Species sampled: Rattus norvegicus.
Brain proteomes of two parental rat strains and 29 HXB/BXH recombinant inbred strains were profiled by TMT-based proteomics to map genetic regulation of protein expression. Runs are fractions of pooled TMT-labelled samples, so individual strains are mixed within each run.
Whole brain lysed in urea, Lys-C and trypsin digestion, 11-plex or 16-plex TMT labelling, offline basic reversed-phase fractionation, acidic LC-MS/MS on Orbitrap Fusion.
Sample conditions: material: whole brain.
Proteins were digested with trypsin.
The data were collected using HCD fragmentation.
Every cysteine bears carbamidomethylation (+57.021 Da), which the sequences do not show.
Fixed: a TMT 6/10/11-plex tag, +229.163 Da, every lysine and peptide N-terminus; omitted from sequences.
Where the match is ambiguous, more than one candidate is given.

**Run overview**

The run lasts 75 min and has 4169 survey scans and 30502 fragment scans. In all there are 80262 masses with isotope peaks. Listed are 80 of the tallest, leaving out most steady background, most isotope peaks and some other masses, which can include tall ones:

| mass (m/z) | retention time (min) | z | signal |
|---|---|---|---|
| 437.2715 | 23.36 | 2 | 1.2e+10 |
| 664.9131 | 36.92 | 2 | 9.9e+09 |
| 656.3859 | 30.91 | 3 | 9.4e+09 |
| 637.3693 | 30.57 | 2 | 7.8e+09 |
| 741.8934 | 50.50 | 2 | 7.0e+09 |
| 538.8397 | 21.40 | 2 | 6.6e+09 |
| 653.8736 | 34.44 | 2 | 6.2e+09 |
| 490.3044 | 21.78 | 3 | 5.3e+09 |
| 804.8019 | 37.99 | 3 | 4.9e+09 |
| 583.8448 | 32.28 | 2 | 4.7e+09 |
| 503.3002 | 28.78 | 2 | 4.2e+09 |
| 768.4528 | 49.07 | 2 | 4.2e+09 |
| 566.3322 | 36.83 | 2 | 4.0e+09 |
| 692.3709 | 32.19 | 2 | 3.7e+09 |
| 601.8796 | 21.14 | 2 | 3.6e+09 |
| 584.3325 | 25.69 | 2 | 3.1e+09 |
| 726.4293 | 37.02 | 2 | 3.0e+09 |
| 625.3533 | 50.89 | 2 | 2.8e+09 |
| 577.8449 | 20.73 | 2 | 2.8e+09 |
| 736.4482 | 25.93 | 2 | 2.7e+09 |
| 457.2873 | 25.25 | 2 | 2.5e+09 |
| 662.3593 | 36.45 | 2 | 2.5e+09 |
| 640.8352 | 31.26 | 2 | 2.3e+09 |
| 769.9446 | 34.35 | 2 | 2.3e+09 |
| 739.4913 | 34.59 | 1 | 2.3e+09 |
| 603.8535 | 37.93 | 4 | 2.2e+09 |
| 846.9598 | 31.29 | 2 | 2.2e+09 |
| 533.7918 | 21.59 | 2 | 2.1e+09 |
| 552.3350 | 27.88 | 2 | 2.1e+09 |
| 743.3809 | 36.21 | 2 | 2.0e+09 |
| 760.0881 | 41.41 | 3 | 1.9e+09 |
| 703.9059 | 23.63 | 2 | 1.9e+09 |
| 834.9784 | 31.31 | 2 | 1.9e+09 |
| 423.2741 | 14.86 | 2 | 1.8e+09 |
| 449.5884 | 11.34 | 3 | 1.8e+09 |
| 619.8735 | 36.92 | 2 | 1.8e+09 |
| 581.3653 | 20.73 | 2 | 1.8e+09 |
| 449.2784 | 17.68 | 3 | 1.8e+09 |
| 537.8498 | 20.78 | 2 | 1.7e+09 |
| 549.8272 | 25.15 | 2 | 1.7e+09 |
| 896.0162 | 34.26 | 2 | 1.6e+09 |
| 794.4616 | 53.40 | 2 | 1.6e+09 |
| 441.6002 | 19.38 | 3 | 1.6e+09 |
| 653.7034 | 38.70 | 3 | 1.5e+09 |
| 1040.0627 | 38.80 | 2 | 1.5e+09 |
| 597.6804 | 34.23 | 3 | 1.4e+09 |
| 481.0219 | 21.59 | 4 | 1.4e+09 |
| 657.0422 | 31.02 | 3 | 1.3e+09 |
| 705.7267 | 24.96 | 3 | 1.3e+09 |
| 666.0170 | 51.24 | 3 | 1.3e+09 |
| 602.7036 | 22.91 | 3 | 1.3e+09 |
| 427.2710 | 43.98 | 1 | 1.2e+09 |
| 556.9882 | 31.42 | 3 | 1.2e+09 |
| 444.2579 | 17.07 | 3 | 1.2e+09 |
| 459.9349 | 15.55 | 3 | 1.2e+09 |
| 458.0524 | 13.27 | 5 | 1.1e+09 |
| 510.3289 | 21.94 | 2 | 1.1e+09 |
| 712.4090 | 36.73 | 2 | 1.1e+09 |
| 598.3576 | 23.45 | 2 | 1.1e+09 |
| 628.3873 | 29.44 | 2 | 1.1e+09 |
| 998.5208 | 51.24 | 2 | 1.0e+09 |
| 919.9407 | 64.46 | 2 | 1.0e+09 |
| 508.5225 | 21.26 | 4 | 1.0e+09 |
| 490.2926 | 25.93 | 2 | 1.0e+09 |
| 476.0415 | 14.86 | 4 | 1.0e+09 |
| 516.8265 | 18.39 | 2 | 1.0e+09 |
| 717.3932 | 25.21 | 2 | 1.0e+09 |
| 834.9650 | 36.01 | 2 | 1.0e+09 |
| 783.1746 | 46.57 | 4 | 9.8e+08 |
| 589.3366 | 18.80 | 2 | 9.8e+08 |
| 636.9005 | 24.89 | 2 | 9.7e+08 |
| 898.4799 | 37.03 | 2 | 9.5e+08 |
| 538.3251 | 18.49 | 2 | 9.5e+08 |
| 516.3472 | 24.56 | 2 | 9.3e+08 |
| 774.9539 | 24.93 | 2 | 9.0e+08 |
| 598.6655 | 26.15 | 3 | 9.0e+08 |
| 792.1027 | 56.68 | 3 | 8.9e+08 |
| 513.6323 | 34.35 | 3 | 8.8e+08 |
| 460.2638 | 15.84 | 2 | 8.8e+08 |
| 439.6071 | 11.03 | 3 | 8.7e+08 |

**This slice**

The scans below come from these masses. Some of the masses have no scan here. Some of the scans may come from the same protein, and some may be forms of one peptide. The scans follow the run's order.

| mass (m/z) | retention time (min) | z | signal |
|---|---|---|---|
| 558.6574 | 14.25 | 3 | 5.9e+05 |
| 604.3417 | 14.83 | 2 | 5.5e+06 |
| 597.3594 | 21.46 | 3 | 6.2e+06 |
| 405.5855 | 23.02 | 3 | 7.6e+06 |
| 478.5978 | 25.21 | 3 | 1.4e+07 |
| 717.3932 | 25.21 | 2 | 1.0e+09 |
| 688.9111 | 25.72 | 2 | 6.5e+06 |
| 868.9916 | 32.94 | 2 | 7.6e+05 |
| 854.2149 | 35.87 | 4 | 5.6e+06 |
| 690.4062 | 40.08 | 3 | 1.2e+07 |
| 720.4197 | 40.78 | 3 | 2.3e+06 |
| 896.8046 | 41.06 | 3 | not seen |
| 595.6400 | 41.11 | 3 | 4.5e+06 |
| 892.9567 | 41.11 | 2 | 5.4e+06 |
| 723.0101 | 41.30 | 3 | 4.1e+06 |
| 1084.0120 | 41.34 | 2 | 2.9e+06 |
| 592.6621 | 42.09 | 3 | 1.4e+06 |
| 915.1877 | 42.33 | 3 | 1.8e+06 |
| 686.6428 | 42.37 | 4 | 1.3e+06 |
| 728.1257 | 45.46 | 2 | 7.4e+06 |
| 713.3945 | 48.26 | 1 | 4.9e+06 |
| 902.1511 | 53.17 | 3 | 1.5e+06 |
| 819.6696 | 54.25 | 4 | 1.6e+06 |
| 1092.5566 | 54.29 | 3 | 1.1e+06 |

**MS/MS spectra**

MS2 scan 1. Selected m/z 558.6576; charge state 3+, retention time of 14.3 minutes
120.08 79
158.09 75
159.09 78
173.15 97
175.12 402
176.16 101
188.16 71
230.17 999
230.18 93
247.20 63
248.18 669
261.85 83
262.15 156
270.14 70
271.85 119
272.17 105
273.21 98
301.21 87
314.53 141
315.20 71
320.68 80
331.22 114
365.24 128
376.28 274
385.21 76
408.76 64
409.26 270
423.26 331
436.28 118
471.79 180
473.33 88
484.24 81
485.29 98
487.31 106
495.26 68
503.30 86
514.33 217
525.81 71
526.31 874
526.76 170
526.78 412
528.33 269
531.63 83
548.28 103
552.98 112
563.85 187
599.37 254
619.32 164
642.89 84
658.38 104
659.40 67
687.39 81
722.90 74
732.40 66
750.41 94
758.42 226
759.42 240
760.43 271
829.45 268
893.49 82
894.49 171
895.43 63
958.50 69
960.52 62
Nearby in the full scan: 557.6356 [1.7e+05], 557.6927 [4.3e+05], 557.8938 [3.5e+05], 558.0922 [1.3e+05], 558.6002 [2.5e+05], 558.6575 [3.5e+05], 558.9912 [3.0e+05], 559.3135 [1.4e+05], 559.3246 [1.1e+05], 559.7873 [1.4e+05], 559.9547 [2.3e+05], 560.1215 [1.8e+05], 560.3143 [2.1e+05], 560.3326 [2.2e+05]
Marked peaks:
- 175.12: y_1 +R
- 548.28: y_5
- 619.32: y_6 +A
- 732.40: y_7 +I
- 829.45: y_8 +P
- 958.50: y_9 +E
- 658.38: y_10²⁺ +K
- 423.26: b_3²⁺ +EKE
- 471.79: b_4²⁺ +P
- 528.33: b_5²⁺ +I
- 563.85: b_6²⁺ +A
- 599.37: b_7²⁺ +A
- 642.89: b_8²⁺ +S
- 158.09: y_1-NH3
- 331.22: a_1
- 552.98: prec-NH3³⁺
- 230.17: intact tag
Peptide matches: {"EKEPIAASTNR": 0.99}

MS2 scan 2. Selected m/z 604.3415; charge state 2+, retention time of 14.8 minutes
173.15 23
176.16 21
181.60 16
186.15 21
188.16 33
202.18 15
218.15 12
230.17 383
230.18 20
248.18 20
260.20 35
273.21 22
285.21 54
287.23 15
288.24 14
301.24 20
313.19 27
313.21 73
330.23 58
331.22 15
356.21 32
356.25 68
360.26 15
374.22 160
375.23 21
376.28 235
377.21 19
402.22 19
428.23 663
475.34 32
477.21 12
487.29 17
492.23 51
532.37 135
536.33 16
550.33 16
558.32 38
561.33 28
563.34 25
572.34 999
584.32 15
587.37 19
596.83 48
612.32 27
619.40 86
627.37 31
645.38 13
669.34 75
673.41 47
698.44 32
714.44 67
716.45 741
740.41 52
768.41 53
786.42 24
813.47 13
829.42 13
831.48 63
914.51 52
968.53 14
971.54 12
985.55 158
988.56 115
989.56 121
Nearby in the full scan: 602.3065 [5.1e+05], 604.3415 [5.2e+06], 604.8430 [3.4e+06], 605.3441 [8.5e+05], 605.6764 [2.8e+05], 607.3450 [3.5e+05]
Marked peaks:
- 376.28: y_1 +K
- 475.34: y_2 +V
- 532.37: y_3 +G
- 619.40: y_4 +S
- 716.45: y_5 +P
- 831.48: y_6 +D
- 377.21: b_1 +M[+15.9949]
- 492.23: b_2 +D
- 698.44: y_5-H2O
- 813.47: y_6-H2O
- 428.23: b_2-CH4SO
- 612.32: b_4-CH4SO
- 669.34: b_5-CH4SO
- 768.41: b_6-CH4SO
- 572.34: prec-CH4SO²⁺
- 230.17: intact tag
Peptide matches: {"M[+15.9949]DPSGVK": 0.99}

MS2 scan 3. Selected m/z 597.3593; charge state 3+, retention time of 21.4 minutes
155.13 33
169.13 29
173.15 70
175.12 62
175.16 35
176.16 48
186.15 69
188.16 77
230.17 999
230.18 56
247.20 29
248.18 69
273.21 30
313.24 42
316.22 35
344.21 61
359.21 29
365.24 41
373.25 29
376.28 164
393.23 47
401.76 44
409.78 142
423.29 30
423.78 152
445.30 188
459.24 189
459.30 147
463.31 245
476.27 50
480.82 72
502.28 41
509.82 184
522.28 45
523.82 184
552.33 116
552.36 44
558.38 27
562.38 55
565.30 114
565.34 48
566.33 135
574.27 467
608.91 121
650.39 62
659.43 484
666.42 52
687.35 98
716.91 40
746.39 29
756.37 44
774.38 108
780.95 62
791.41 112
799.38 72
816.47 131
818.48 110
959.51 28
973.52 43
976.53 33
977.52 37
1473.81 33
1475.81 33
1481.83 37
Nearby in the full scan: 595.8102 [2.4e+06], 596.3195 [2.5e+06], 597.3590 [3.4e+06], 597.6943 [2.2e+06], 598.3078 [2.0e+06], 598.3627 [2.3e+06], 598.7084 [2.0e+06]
Marked peaks:
- 376.28: y_1 +K
- 463.31: y_2 +S
- 562.38: y_3 +V
- 659.43: y_4 +P
- 552.36: y_6²⁺ +SK
- 608.91: y_7²⁺ +L
- 666.42: y_8²⁺ +D
- 344.21: b_1 +N
- 459.24: b_2 +D
- 574.27: b_3 +D
- 687.35: b_4 +L
- 774.38: b_5 +S
- 566.33: b_6²⁺ +K
- 445.30: y_2-H2O
- 756.37: b_5-H2O
- 316.22: a_1
- 746.39: a_5
- 558.38: internal LSK
- 230.17: intact tag
Peptide matches: {"NDDLSKPVSK": 0.99}

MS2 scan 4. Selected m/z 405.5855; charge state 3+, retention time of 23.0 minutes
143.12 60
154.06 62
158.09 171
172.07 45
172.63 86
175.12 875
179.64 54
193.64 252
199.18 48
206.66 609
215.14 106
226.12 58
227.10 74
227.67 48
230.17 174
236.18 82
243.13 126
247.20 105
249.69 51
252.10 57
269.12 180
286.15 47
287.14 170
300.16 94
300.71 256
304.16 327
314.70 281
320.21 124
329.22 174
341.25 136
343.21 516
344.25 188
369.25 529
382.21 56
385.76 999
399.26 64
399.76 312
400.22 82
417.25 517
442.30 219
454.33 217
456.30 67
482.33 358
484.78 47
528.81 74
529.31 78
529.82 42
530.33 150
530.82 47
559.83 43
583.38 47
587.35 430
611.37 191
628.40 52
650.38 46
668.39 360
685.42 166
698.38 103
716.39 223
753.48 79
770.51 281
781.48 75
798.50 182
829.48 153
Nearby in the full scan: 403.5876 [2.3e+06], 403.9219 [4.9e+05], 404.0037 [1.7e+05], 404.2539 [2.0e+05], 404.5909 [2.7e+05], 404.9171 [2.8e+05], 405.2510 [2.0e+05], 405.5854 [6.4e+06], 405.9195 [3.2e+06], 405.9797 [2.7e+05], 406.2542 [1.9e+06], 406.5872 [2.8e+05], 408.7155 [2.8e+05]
Marked peaks:
- 175.12: y_1 +R
- 304.16: y_2 +E
- 417.25: y_3 +I
- 530.33: y_4 +L
- 587.35: y_5 +G
- 716.39: y_6 +E
- 829.48: y_7 +I
- 193.64: b_1²⁺ +R
- 628.40: b_3 +IE
- 314.70: b_3²⁺
- 685.42: b_4 +G
- 343.21: b_4²⁺
- 798.50: b_5 +L
- 399.76: b_5²⁺
- 456.30: b_6²⁺ +I
- 158.09: y_1-NH3
- 286.15: y_2-H2O
- 287.14: y_2-NH3
- 400.22: y_3-NH3
- 698.38: y_6-H2O
- 482.33: b_2-NH3
- 611.37: b_3-NH3
- 668.39: b_4-NH3
- 781.48: b_5-NH3
- 770.51: a_5
- 215.14: internal IE-CO
- 243.13: internal IE
- 300.16: internal IEG
- 230.17: intact tag
Peptide matches: {"RIEGLIER": 0.99}

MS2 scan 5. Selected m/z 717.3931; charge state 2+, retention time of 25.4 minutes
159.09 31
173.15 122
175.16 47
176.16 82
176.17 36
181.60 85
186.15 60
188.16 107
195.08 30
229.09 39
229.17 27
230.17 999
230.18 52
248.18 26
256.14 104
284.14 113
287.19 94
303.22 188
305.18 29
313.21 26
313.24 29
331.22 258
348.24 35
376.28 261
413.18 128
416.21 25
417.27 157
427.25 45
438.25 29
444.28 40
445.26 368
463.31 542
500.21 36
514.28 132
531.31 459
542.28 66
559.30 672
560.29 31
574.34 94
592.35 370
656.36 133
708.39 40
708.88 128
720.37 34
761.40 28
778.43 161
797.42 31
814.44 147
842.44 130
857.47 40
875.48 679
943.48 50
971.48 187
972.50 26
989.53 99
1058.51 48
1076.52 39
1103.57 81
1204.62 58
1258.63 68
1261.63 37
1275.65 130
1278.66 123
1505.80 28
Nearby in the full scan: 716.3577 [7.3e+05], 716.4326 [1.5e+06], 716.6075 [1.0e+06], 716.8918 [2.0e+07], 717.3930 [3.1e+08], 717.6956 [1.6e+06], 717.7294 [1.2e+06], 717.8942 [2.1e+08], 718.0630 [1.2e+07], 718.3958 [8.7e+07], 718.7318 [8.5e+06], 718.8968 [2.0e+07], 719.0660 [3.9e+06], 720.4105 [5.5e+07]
Marked peaks:
- 376.28: y_1 +K
- 463.31: y_2 +S
- 592.35: y_3 +E
- 778.43: y_4 +W
- 875.48: y_5 +P
- 438.25: y_5²⁺
- 989.53: y_6 +N
- 1103.57: y_7 +N
- 331.22: b_1 +T
- 445.26: b_2 +N
- 559.30: b_3 +N
- 656.36: b_4 +P
- 842.44: b_5 +W
- 971.48: b_6 +E
- 1058.51: b_7 +S
- 574.34: y_3-H2O
- 761.40: y_4-NH3
- 857.47: y_5-H2O
- 972.50: y_6-NH3
- 427.25: b_2-H2O
- 542.28: b_3-NH3
- 303.22: a_1
- 417.27: a_2
- 531.31: a_3
- 814.44: a_5
- 943.48: a_6
- 708.39: prec-H2O²⁺
- 708.88: prec-NH3²⁺
- 229.09: internal NN
- 256.14: internal PW-CO
- 284.14: internal PW
- 413.18: internal PWE
- 500.21: internal PWES
- 159.09: immonium W
- 230.17: intact tag
Peptide matches: {"TNNPWESK": 0.99}

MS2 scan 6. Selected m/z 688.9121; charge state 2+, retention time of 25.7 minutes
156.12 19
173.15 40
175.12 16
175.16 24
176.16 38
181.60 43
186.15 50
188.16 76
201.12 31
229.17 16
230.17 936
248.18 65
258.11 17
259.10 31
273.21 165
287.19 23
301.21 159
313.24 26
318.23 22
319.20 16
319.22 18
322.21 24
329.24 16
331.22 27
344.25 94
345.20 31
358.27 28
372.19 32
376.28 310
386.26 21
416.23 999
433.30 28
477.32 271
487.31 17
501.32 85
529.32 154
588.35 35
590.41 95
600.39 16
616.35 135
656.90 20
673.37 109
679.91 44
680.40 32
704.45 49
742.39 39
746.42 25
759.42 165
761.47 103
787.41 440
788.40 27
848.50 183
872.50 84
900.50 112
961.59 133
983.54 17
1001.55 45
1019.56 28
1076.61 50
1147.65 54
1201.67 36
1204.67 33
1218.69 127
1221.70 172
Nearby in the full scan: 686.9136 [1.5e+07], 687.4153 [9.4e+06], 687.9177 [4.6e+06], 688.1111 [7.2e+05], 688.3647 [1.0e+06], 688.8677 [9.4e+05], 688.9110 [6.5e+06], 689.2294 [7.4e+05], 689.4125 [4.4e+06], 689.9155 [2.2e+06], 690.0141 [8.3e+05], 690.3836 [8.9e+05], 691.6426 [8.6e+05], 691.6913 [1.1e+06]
Marked peaks:
- 376.28: y_1 +K
- 477.32: y_2 +T
- 590.41: y_3 +I
- 704.45: y_4 +N
- 761.47: y_5 +G
- 848.50: y_6 +S
- 961.59: y_7 +I
- 1076.61: y_8 +D
- 301.21: b_1 +A
- 416.23: b_2 +D
- 529.32: b_3 +I
- 616.35: b_4 +S
- 673.37: b_5 +G
- 787.41: b_6 +N
- 900.50: b_7 +I
- 1001.55: b_8 +T
- 358.27: y_1-H2O
- 983.54: b_8-H2O
- 273.21: a_1
- 501.32: a_3
- 588.35: a_4
- 759.42: a_6
- 872.50: a_7
- 679.91: prec-H2O²⁺
- 680.40: prec-NH3²⁺
- 201.12: internal IS
- 259.10: internal SGN
- 372.19: internal ISGN
- 230.17: intact tag
Peptide matches: {"ADISGNITK": 0.99}

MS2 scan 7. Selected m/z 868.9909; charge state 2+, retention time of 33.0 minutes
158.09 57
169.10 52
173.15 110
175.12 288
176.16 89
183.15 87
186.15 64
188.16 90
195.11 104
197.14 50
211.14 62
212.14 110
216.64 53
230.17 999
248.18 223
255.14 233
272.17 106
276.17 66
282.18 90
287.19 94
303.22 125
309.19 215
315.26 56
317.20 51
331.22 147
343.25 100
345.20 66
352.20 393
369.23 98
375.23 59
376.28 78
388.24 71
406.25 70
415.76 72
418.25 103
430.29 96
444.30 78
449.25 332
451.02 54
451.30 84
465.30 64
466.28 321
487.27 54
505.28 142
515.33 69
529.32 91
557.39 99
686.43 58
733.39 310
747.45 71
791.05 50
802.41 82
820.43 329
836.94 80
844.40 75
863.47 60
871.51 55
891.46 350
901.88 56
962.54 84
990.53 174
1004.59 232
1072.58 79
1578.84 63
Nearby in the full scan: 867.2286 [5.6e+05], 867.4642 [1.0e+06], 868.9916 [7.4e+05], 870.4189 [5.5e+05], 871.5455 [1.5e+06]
Marked peaks:
- 175.12: y_1 +R
- 272.17: y_2 +P
- 369.23: y_3 +P
- 466.28: y_4 +P
- 747.45: y_7 +PIA
- 1004.59: y_10 +SAV
- 331.22: b_1 +T
- 418.25: b_2 +S
- 505.28: b_3 +S
- 733.39: b_5 +LD
- 820.43: b_6 +S
- 891.46: b_7 +A
- 990.53: b_8 +V
- 158.09: y_1-NH3
- 255.14: y_2-NH3
- 352.20: y_3-NH3
- 449.25: y_4-NH3
- 487.27: b_3-H2O
- 802.41: b_6-H2O
- 303.22: a_1
- 863.47: a_7
- 962.54: a_8
- 169.10: internal AP
- 183.15: internal PI-CO
- 195.11: internal PP
- 211.14: internal PI
- 282.18: internal PIA
- 230.17: intact tag
Peptide matches: {"TSSLDSAVPIAPPPR": 0.99}

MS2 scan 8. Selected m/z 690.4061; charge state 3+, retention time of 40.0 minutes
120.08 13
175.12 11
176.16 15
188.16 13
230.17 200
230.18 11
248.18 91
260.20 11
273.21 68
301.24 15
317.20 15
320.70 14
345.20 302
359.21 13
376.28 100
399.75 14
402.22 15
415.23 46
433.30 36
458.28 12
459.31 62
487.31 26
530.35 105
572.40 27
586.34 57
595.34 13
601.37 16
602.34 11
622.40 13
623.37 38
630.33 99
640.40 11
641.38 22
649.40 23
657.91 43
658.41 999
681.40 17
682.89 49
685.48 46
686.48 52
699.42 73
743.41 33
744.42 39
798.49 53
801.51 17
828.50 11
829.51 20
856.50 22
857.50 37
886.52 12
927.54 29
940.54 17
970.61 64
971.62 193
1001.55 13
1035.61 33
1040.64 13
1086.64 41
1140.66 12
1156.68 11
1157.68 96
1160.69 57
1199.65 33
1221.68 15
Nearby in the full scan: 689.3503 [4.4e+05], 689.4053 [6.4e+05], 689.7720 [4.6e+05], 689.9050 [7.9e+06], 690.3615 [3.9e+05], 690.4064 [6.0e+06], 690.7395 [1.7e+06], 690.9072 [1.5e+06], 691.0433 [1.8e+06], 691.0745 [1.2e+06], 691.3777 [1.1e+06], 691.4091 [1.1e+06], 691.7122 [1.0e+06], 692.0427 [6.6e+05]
Marked peaks:
- 376.28: y_1 +K
- 433.30: y_2 +G
- 530.35: y_3 +P
- 658.41: y_4 +Q
- 359.21: b_1 +E
- 458.28: b_2 +V
- 586.34: b_3 +Q
- 699.42: b_4 +L
- 798.49: b_5 +V
- 927.54: b_6 +E
- 1199.65: b_10
- 640.40: y_4-H2O
- 641.38: y_4-NH3
- 230.17: intact tag
Peptide matches: {"EVQLVETGGGLVQPGK": 0.99}

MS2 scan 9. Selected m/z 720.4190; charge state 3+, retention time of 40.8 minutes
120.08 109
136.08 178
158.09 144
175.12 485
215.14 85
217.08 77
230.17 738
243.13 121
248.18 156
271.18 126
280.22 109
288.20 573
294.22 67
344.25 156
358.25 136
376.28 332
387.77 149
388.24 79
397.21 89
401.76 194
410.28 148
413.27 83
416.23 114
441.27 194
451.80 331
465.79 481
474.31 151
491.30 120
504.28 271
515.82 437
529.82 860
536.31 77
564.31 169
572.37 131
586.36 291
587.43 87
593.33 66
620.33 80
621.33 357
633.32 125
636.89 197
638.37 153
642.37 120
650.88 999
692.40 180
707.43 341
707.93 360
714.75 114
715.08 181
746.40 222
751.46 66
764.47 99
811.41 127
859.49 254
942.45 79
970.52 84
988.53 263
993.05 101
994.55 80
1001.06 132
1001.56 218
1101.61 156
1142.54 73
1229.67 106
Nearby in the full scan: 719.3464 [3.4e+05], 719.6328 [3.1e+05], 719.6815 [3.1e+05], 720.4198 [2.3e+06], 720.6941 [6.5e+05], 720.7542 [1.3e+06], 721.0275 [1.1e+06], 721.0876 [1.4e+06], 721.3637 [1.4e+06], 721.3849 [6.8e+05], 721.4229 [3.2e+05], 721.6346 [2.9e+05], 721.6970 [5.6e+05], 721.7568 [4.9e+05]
Marked peaks:
- 175.12: y_1 +R
- 288.20: y_2 +L
- 504.28: y_4 +SE
- 633.32: y_5 +E
- 746.40: y_6 +L
- 859.49: y_7 +L
- 988.53: y_8 +E
- 1101.61: y_9 +L
- 1229.67: y_10 +Q
- 587.43: b_1 +K
- 294.22: b_1²⁺
- 358.25: b_2²⁺ +Q
- 401.76: b_3²⁺ +S
- 465.79: b_4²⁺ +Q
- 529.82: b_5²⁺ +Q
- 586.36: b_6²⁺ +L
- 650.88: b_7²⁺ +E
- 707.43: b_8²⁺ +L
- 158.09: y_1-NH3
- 271.18: y_2-NH3
- 970.52: y_8-H2O
- 642.37: b_7-NH3²⁺
- 714.75: prec-NH3³⁺
- 215.14: internal LE-CO
- 217.08: internal ES
- 243.13: internal LE
- 230.17: intact tag
- 707.93: b_8²⁺ iso1
- 715.08: prec-NH3³⁺ iso1
Peptide matches: {"KQSQQLELLESELR": 0.99}

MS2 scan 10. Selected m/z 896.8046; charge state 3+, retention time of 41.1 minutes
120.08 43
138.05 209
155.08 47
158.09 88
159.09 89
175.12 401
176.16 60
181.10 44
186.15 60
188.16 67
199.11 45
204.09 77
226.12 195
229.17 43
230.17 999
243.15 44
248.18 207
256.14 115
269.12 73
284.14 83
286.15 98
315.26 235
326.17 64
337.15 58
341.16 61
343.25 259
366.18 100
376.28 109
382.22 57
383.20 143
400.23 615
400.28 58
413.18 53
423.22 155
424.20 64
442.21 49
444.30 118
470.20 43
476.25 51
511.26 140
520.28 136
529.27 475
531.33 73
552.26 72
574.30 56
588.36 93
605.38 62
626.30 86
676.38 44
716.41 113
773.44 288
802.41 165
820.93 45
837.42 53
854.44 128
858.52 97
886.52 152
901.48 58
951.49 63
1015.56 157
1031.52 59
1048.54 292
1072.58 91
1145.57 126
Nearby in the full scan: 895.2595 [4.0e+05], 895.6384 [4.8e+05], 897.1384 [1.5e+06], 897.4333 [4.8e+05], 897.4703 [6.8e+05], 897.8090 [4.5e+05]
Marked peaks:
- 175.12: y_1 +R
- 400.23: y_3 +PQ
- 529.27: y_4 +E
- 854.44: y_7 +PLD
- 951.49: y_8 +P
- 476.25: y_8²⁺
- 1048.54: y_9 +P
- 837.42: y_14²⁺
- 343.25: b_1 +L
- 444.30: b_2 +T
- 531.33: b_3 +S
- 588.36: b_4 +G
- 716.41: b_5 +Q
- 773.44: b_6 +G
- 886.52: b_7 +L
- 1015.56: b_8 +E
- 1072.58: b_9 +G
- 820.93: b_13²⁺
- 158.09: y_1-NH3
- 286.15: y_2-NH3
- 382.22: y_3-H2O
- 383.20: y_3-NH3
- 511.26: y_4-H2O
- 1031.52: y_9-NH3
- 315.26: a_1
- 858.52: a_7
- 155.08: internal GP
- 226.12: internal PQ
- 256.14: internal PW-CO
- 284.14: internal PW
- 326.17: internal PLD
- 341.16: internal GPW
- 413.18: internal PWE
- 423.22: internal PPLD
- 470.20: internal EGPW
- 520.28: internal PPPLD
- 159.09: immonium W
- 230.17: intact tag
Peptide matches: {"LTSGQGLEGPWERPPPLDEPQR": 0.99}

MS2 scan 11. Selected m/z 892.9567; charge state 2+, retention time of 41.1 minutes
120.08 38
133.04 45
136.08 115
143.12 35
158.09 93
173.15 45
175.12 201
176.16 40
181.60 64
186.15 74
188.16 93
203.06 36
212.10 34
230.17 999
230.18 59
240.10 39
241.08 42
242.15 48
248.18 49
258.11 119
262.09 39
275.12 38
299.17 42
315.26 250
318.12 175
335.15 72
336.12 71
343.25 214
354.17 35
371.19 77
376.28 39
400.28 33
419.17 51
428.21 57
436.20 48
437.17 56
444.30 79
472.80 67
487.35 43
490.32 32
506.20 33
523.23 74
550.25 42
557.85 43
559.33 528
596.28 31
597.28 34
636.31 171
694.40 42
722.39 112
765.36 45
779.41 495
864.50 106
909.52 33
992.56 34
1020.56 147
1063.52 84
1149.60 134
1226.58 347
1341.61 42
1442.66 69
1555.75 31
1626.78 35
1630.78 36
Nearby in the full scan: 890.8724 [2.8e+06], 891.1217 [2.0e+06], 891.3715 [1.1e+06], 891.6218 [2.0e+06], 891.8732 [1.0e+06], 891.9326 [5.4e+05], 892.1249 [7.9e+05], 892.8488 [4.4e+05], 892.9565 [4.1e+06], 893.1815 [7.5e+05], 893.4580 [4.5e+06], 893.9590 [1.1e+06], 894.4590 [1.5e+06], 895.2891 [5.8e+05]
Marked peaks:
- 175.12: y_1 +R
- 335.15: y_2 +C
- 436.20: y_3 +T
- 523.23: y_4 +S
- 636.31: y_5 +I
- 765.36: y_6 +E
- 1063.52: y_9 +GLQ
- 1226.58: y_10 +Y
- 1341.61: y_11 +D
- 1442.66: y_12 +T
- 343.25: b_1 +L
- 444.30: b_2 +T
- 559.33: b_3 +D
- 722.39: b_4 +Y
- 779.41: b_5 +G
- 1020.56: b_7 +LQ
- 1149.60: b_8 +E
- 158.09: y_1-NH3
- 318.12: y_2-NH3
- 419.17: y_3-NH3
- 506.20: y_4-NH3
- 315.26: a_1
- 694.40: a_4
- 992.56: a_7
- 240.10: internal QE-H2O
- 242.15: internal LQ
- 258.11: internal QE
- 262.09: internal TC
- 299.17: internal GLQ
- 336.12: internal DYG
- 371.19: internal LQE
- 428.21: internal GLQE
- 437.17: internal TDYG
- 133.04: immonium C(cam)
- 136.08: immonium Y
- 230.17: intact tag
Peptide matches: {"LTDYGLQEISTCR": 0.99}

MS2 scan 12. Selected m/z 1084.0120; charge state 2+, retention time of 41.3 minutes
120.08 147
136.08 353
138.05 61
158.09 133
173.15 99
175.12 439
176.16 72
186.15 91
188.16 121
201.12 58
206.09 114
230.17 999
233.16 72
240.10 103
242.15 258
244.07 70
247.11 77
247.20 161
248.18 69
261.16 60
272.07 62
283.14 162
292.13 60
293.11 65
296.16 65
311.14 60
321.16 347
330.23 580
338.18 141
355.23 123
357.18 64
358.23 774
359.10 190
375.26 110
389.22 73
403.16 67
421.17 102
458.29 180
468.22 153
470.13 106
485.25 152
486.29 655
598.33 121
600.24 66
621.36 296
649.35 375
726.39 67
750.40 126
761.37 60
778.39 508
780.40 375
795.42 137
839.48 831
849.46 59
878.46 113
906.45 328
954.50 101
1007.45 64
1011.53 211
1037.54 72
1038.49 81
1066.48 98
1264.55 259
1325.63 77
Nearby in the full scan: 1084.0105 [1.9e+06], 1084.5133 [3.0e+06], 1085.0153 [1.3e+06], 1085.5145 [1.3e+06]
Marked peaks:
- 175.12: y_1 +R
- 338.18: y_2 +Y
- 485.25: y_3 +F
- 598.33: y_4 +L
- 726.39: y_5 +Q
- 839.48: y_6 +L
- 954.50: y_7 +D
- 358.23: b_1 +Q
- 486.29: b_2 +Q
- 649.35: b_3 +Y
- 778.39: b_4 +E
- 906.45: b_5 +Q
- 1066.48: b_6 +C
- 158.09: y_1-NH3
- 321.16: y_2-NH3
- 468.22: y_3-NH3
- 1037.54: y_8-CH4SO
- 1325.63: y_10-CH4SO
- 761.37: b_4-NH3
- 1264.55: b_8-CH4SO
- 330.23: a_1
- 458.29: a_2
- 621.36: a_3
- 750.40: a_4
- 878.46: a_5
- 1038.49: a_6
- 233.16: internal LF-CO
- 242.15: internal LQ
- 261.16: internal LF
- 283.14: internal FY-CO
- 292.13: internal QY
- 293.11: internal YE
- 311.14: internal FY
- 355.23: internal LQL
- 357.18: internal DLQ
- 389.22: internal QLF
- 403.16: internal QYE-H2O
- 421.17: internal QYE
- 120.08: immonium F
- 136.08: immonium Y
- 230.17: intact tag
Peptide matches: {"QQYEQCM[+15.9949]DLQLFYR": 0.99}

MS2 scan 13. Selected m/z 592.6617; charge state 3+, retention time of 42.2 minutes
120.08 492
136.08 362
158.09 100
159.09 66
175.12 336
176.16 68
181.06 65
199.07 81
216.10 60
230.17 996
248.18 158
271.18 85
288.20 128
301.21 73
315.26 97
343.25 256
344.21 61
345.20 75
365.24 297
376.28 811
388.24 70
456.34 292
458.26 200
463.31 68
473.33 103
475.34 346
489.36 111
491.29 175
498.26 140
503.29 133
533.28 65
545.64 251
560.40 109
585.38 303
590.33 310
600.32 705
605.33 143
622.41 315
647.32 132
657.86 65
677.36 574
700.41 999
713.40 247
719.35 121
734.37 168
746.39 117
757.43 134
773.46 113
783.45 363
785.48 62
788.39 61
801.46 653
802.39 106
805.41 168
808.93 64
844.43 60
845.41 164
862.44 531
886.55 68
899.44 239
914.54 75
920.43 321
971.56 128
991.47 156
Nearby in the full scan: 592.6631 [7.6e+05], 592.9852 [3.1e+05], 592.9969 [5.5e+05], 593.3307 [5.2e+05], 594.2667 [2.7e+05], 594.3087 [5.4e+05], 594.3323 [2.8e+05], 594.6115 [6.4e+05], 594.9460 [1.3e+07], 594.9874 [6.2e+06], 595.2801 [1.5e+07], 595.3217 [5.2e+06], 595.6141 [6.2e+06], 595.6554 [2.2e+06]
Marked peaks:
- 175.12: y_1 +R
- 288.20: y_2 +L
- 503.29: y_4 +SQ
- 590.33: y_5 +S
- 677.36: y_6 +S
- 805.41: y_7 +Q
- 862.44: y_8 +G
- 343.25: b_1 +L
- 456.34: b_2 +L
- 585.38: b_3 +E
- 700.41: b_4 +D
- 801.46: b_5 +T
- 914.54: b_6 +L
- 971.56: b_7 +G
- 158.09: y_1-NH3
- 271.18: y_2-NH3
- 788.39: y_7-NH3
- 844.43: y_8-H2O
- 845.41: y_8-NH3
- 783.45: b_5-H2O
- 315.26: a_1
- 773.46: a_5
- 886.55: a_6
- 216.10: internal QS
- 230.17: intact tag
Peptide matches: {"LLEDTLGQSSSQLR": 0.99}
Likely also present: NNFEADAYFVK, charge 3, m/z 592.65; its peaks: y_1 376.28, b_2 458.26, y_2 475.34, b_3 605.33, y_3 622.41, b_4 734.37, y_4 785.48, b_6 920.43, b_7 991.47

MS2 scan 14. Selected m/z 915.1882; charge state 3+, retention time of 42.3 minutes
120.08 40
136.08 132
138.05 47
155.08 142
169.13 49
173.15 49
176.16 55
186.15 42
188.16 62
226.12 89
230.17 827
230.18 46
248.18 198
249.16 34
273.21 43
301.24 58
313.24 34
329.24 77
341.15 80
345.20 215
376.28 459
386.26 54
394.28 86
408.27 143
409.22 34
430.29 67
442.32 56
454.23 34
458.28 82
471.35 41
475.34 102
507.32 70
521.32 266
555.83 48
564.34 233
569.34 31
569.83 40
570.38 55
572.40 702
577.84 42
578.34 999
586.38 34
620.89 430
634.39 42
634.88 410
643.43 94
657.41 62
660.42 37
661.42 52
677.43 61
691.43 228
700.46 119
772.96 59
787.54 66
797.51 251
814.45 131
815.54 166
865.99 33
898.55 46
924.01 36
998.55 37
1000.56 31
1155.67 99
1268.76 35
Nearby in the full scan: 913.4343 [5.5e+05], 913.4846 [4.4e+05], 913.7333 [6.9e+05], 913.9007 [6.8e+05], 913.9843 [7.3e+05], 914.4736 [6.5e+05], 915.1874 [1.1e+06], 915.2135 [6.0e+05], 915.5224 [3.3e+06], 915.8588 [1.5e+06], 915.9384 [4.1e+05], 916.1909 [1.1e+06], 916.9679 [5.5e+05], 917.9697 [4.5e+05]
Marked peaks:
- 376.28: y_1 +K
- 475.34: y_2 +V
- 572.40: y_3 +P
- 643.43: y_4 +A
- 700.46: y_5 +G
- 797.51: y_6 +P
- 898.55: y_7 +T
- 345.20: b_1 +D
- 458.28: b_2 +L
- 815.54: b_3 +K
- 408.27: b_3²⁺
- 521.32: b_5²⁺ +PE
- 1155.67: b_6 +N
- 578.34: b_6²⁺
- 1268.76: b_7 +I
- 634.88: b_7²⁺
- 691.43: b_8²⁺ +L
- 772.96: b_9²⁺ +Y
- 865.99: b_11²⁺ +AD
- 569.34: b_6-H2O²⁺
- 569.83: b_6-NH3²⁺
- 430.29: a_2
- 787.54: a_3
- 155.08: internal PG
- 226.12: internal PGA
- 341.15: internal PEN
- 454.23: internal PENI
- 471.35: internal LK
- 136.08: immonium Y
- 230.17: intact tag
Peptide matches: {"DLKPENILYADDTPGAPVK": 0.99}

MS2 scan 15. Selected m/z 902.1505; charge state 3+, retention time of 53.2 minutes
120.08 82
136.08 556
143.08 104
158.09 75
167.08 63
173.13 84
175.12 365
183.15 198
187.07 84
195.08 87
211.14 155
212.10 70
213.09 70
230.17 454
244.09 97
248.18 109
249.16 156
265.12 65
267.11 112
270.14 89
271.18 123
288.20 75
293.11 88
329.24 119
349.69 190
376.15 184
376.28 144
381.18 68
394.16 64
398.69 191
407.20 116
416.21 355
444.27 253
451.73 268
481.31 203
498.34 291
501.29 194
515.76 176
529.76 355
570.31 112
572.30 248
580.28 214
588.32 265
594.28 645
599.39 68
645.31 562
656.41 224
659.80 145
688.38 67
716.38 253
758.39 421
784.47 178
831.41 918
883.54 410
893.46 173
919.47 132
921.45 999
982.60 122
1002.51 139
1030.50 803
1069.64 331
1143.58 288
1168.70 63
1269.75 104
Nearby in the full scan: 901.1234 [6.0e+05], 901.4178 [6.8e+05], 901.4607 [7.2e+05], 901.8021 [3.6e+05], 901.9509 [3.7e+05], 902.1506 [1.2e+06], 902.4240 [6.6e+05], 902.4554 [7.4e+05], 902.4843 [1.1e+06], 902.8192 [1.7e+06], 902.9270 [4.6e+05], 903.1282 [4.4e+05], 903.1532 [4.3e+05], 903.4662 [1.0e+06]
Marked peaks:
- 175.12: y_1 +R
- 288.20: y_2 +L
- 498.34: y_4 +PI
- 599.39: y_5 +T
- 656.41: y_6 +G
- 784.47: y_7 +Q
- 883.54: y_8 +V
- 982.60: y_9 +V
- 1069.64: y_10 +S
- 1168.70: y_11 +V
- 1269.75: y_12 +T
- 329.24: b_1 +V
- 444.27: b_2 +D
- 501.29: b_3 +G
- 588.32: b_4 +S
- 716.38: b_5 +Q
- 831.41: b_6 +D
- 1030.50: b_8 +AQ
- 1143.58: b_9 +L
- 158.09: y_1-NH3
- 271.18: y_2-NH3
- 481.31: y_4-NH3
- 570.31: b_4-H2O
- 688.38: a_5
- 1002.51: a_8
- 183.15: internal PI-CO
- 187.07: internal DA
- 211.14: internal PI
- 244.09: internal QD
- 265.12: internal YE-CO
- 293.11: internal YE
- 376.15: internal YET-H2O
- 394.16: internal YET
- 136.08: immonium Y
- 230.17: intact tag
Peptide matches: {"VDGSQDAQLYETVSVVQGTPILR": 0.99}

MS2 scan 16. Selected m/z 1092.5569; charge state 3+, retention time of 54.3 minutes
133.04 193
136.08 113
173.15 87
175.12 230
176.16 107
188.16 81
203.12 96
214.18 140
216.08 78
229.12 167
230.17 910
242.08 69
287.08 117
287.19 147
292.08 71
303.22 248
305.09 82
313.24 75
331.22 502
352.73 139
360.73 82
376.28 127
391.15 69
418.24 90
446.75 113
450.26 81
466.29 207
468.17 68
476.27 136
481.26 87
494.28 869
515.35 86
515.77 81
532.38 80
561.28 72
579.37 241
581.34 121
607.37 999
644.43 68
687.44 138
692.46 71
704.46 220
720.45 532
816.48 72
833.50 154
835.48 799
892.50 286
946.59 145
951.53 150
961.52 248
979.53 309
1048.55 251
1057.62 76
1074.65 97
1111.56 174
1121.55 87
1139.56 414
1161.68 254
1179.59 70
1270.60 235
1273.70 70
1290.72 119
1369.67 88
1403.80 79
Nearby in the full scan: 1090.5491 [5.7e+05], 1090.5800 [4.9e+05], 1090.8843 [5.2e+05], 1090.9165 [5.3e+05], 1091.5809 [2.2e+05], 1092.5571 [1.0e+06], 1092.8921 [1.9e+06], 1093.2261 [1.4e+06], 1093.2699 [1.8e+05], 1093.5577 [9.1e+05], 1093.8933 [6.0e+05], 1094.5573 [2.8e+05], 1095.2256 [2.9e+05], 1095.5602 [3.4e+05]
Marked peaks:
- 175.12: y_1 +R
- 532.38: y_2 +K
- 704.46: y_4 +AT
- 352.73: y_4²⁺
- 833.50: y_5 +E
- 946.59: y_6 +L
- 1074.65: y_7 +Q
- 1161.68: y_8 +S
- 581.34: y_8²⁺
- 1290.72: y_9 +E
- 1403.80: y_10 +L
- 331.22: b_1 +T
- 494.28: b_2 +Y
- 607.37: b_3 +L
- 720.45: b_4 +L
- 835.48: b_5 +D
- 892.50: b_6 +G
- 979.53: b_7 +S
- 1139.56: b_8 +C
- 1270.60: b_9 +M
- 1369.67: b_10 +V
- 515.35: y_2-NH3
- 687.44: y_4-NH3
- 816.48: y_5-NH3
- 1057.62: y_7-NH3
- 1273.70: y_9-NH3
- 476.27: b_2-H2O
- 961.52: b_7-H2O
- 1121.55: b_8-H2O
- 303.22: a_1
- 466.29: a_2
- 579.37: a_3
- 692.46: a_4
- 951.53: a_7
- 1111.56: a_8
- 229.12: internal LD
- 287.08: internal GSC-H2O
- 292.08: internal CM
- 305.09: internal GSC
- 391.15: internal CMV
- 133.04: immonium C(cam)
- 136.08: immonium Y
- 230.17: intact tag
Peptide matches: {"TYLLDGSCMVEESGTLESQLEATKR": 0.99}

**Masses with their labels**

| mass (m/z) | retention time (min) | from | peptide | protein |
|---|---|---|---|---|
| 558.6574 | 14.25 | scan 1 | EKEPIAASTNR | Sptan1 |
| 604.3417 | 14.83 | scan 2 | M[+15.9949]DPSGVK | Sptan1 |
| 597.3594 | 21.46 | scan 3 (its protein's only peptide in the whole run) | NDDLSKPVSK | Pds5a (rests on one peptide) |
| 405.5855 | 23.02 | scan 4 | RIEGLIER | Cul3 |
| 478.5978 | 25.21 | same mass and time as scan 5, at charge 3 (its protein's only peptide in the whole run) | TNNPWESK | Mt-atp8 (rests on one peptide) |
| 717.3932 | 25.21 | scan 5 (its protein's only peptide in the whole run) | TNNPWESK | Mt-atp8 (rests on one peptide) |
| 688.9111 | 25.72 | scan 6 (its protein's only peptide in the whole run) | ADISGNITK | GLTP (rests on one peptide) |
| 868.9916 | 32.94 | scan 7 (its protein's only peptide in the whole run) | TSSLDSAVPIAPPPR | Sh3rf1 (rests on one peptide) |
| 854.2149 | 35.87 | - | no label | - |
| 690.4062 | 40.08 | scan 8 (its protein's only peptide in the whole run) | EVQLVETGGGLVQPGK | Ig-like domain-containing protein (A0ABK0LW85) (rests on one peptide) |
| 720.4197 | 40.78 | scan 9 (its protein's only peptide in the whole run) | KQSQQLELLESELR | Plxnc1 (rests on one peptide) |
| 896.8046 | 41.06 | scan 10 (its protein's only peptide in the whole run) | LTSGQGLEGPWERPPPLDEPQR | Ppp1r1b (rests on one peptide) |
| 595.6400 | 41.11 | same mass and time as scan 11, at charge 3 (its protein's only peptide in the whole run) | LTDYGLQEISTCR | Stambp (rests on one peptide) |
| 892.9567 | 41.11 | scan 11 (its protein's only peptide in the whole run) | LTDYGLQEISTCR | Stambp (rests on one peptide) |
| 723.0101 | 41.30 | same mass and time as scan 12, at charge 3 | QQYEQCM[+15.9949]DLQLFYR | Sptan1 |
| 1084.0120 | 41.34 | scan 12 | QQYEQCM[+15.9949]DLQLFYR | Sptan1 |
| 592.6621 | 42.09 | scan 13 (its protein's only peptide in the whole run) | LLEDTLGQSSSQLR | Arhgef37 (rests on one peptide) |
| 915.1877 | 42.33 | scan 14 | DLKPENILYADDTPGAPVK | Rps6ka4 |
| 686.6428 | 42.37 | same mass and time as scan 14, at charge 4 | DLKPENILYADDTPGAPVK | Rps6ka4 |
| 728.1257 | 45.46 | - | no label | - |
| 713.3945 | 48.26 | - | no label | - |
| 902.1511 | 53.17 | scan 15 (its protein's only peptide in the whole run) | VDGSQDAQLYETVSVVQGTPILR | Plxna3 (rests on one peptide) |
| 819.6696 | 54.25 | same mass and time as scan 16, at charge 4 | TYLLDGSCMVEESGTLESQLEATKR | Sptan1 |
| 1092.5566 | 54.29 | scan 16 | TYLLDGSCMVEESGTLESQLEATKR | Sptan1 |

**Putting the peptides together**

- Scans 1, 2, 12 and 16: 4 peptides of Spectrin alpha chain, non-erythrocytic 1 (Sptan1, P16086). These scans cover residues 1-7, 461-474, 802-812 and 2226-2250 of its 2472 residues.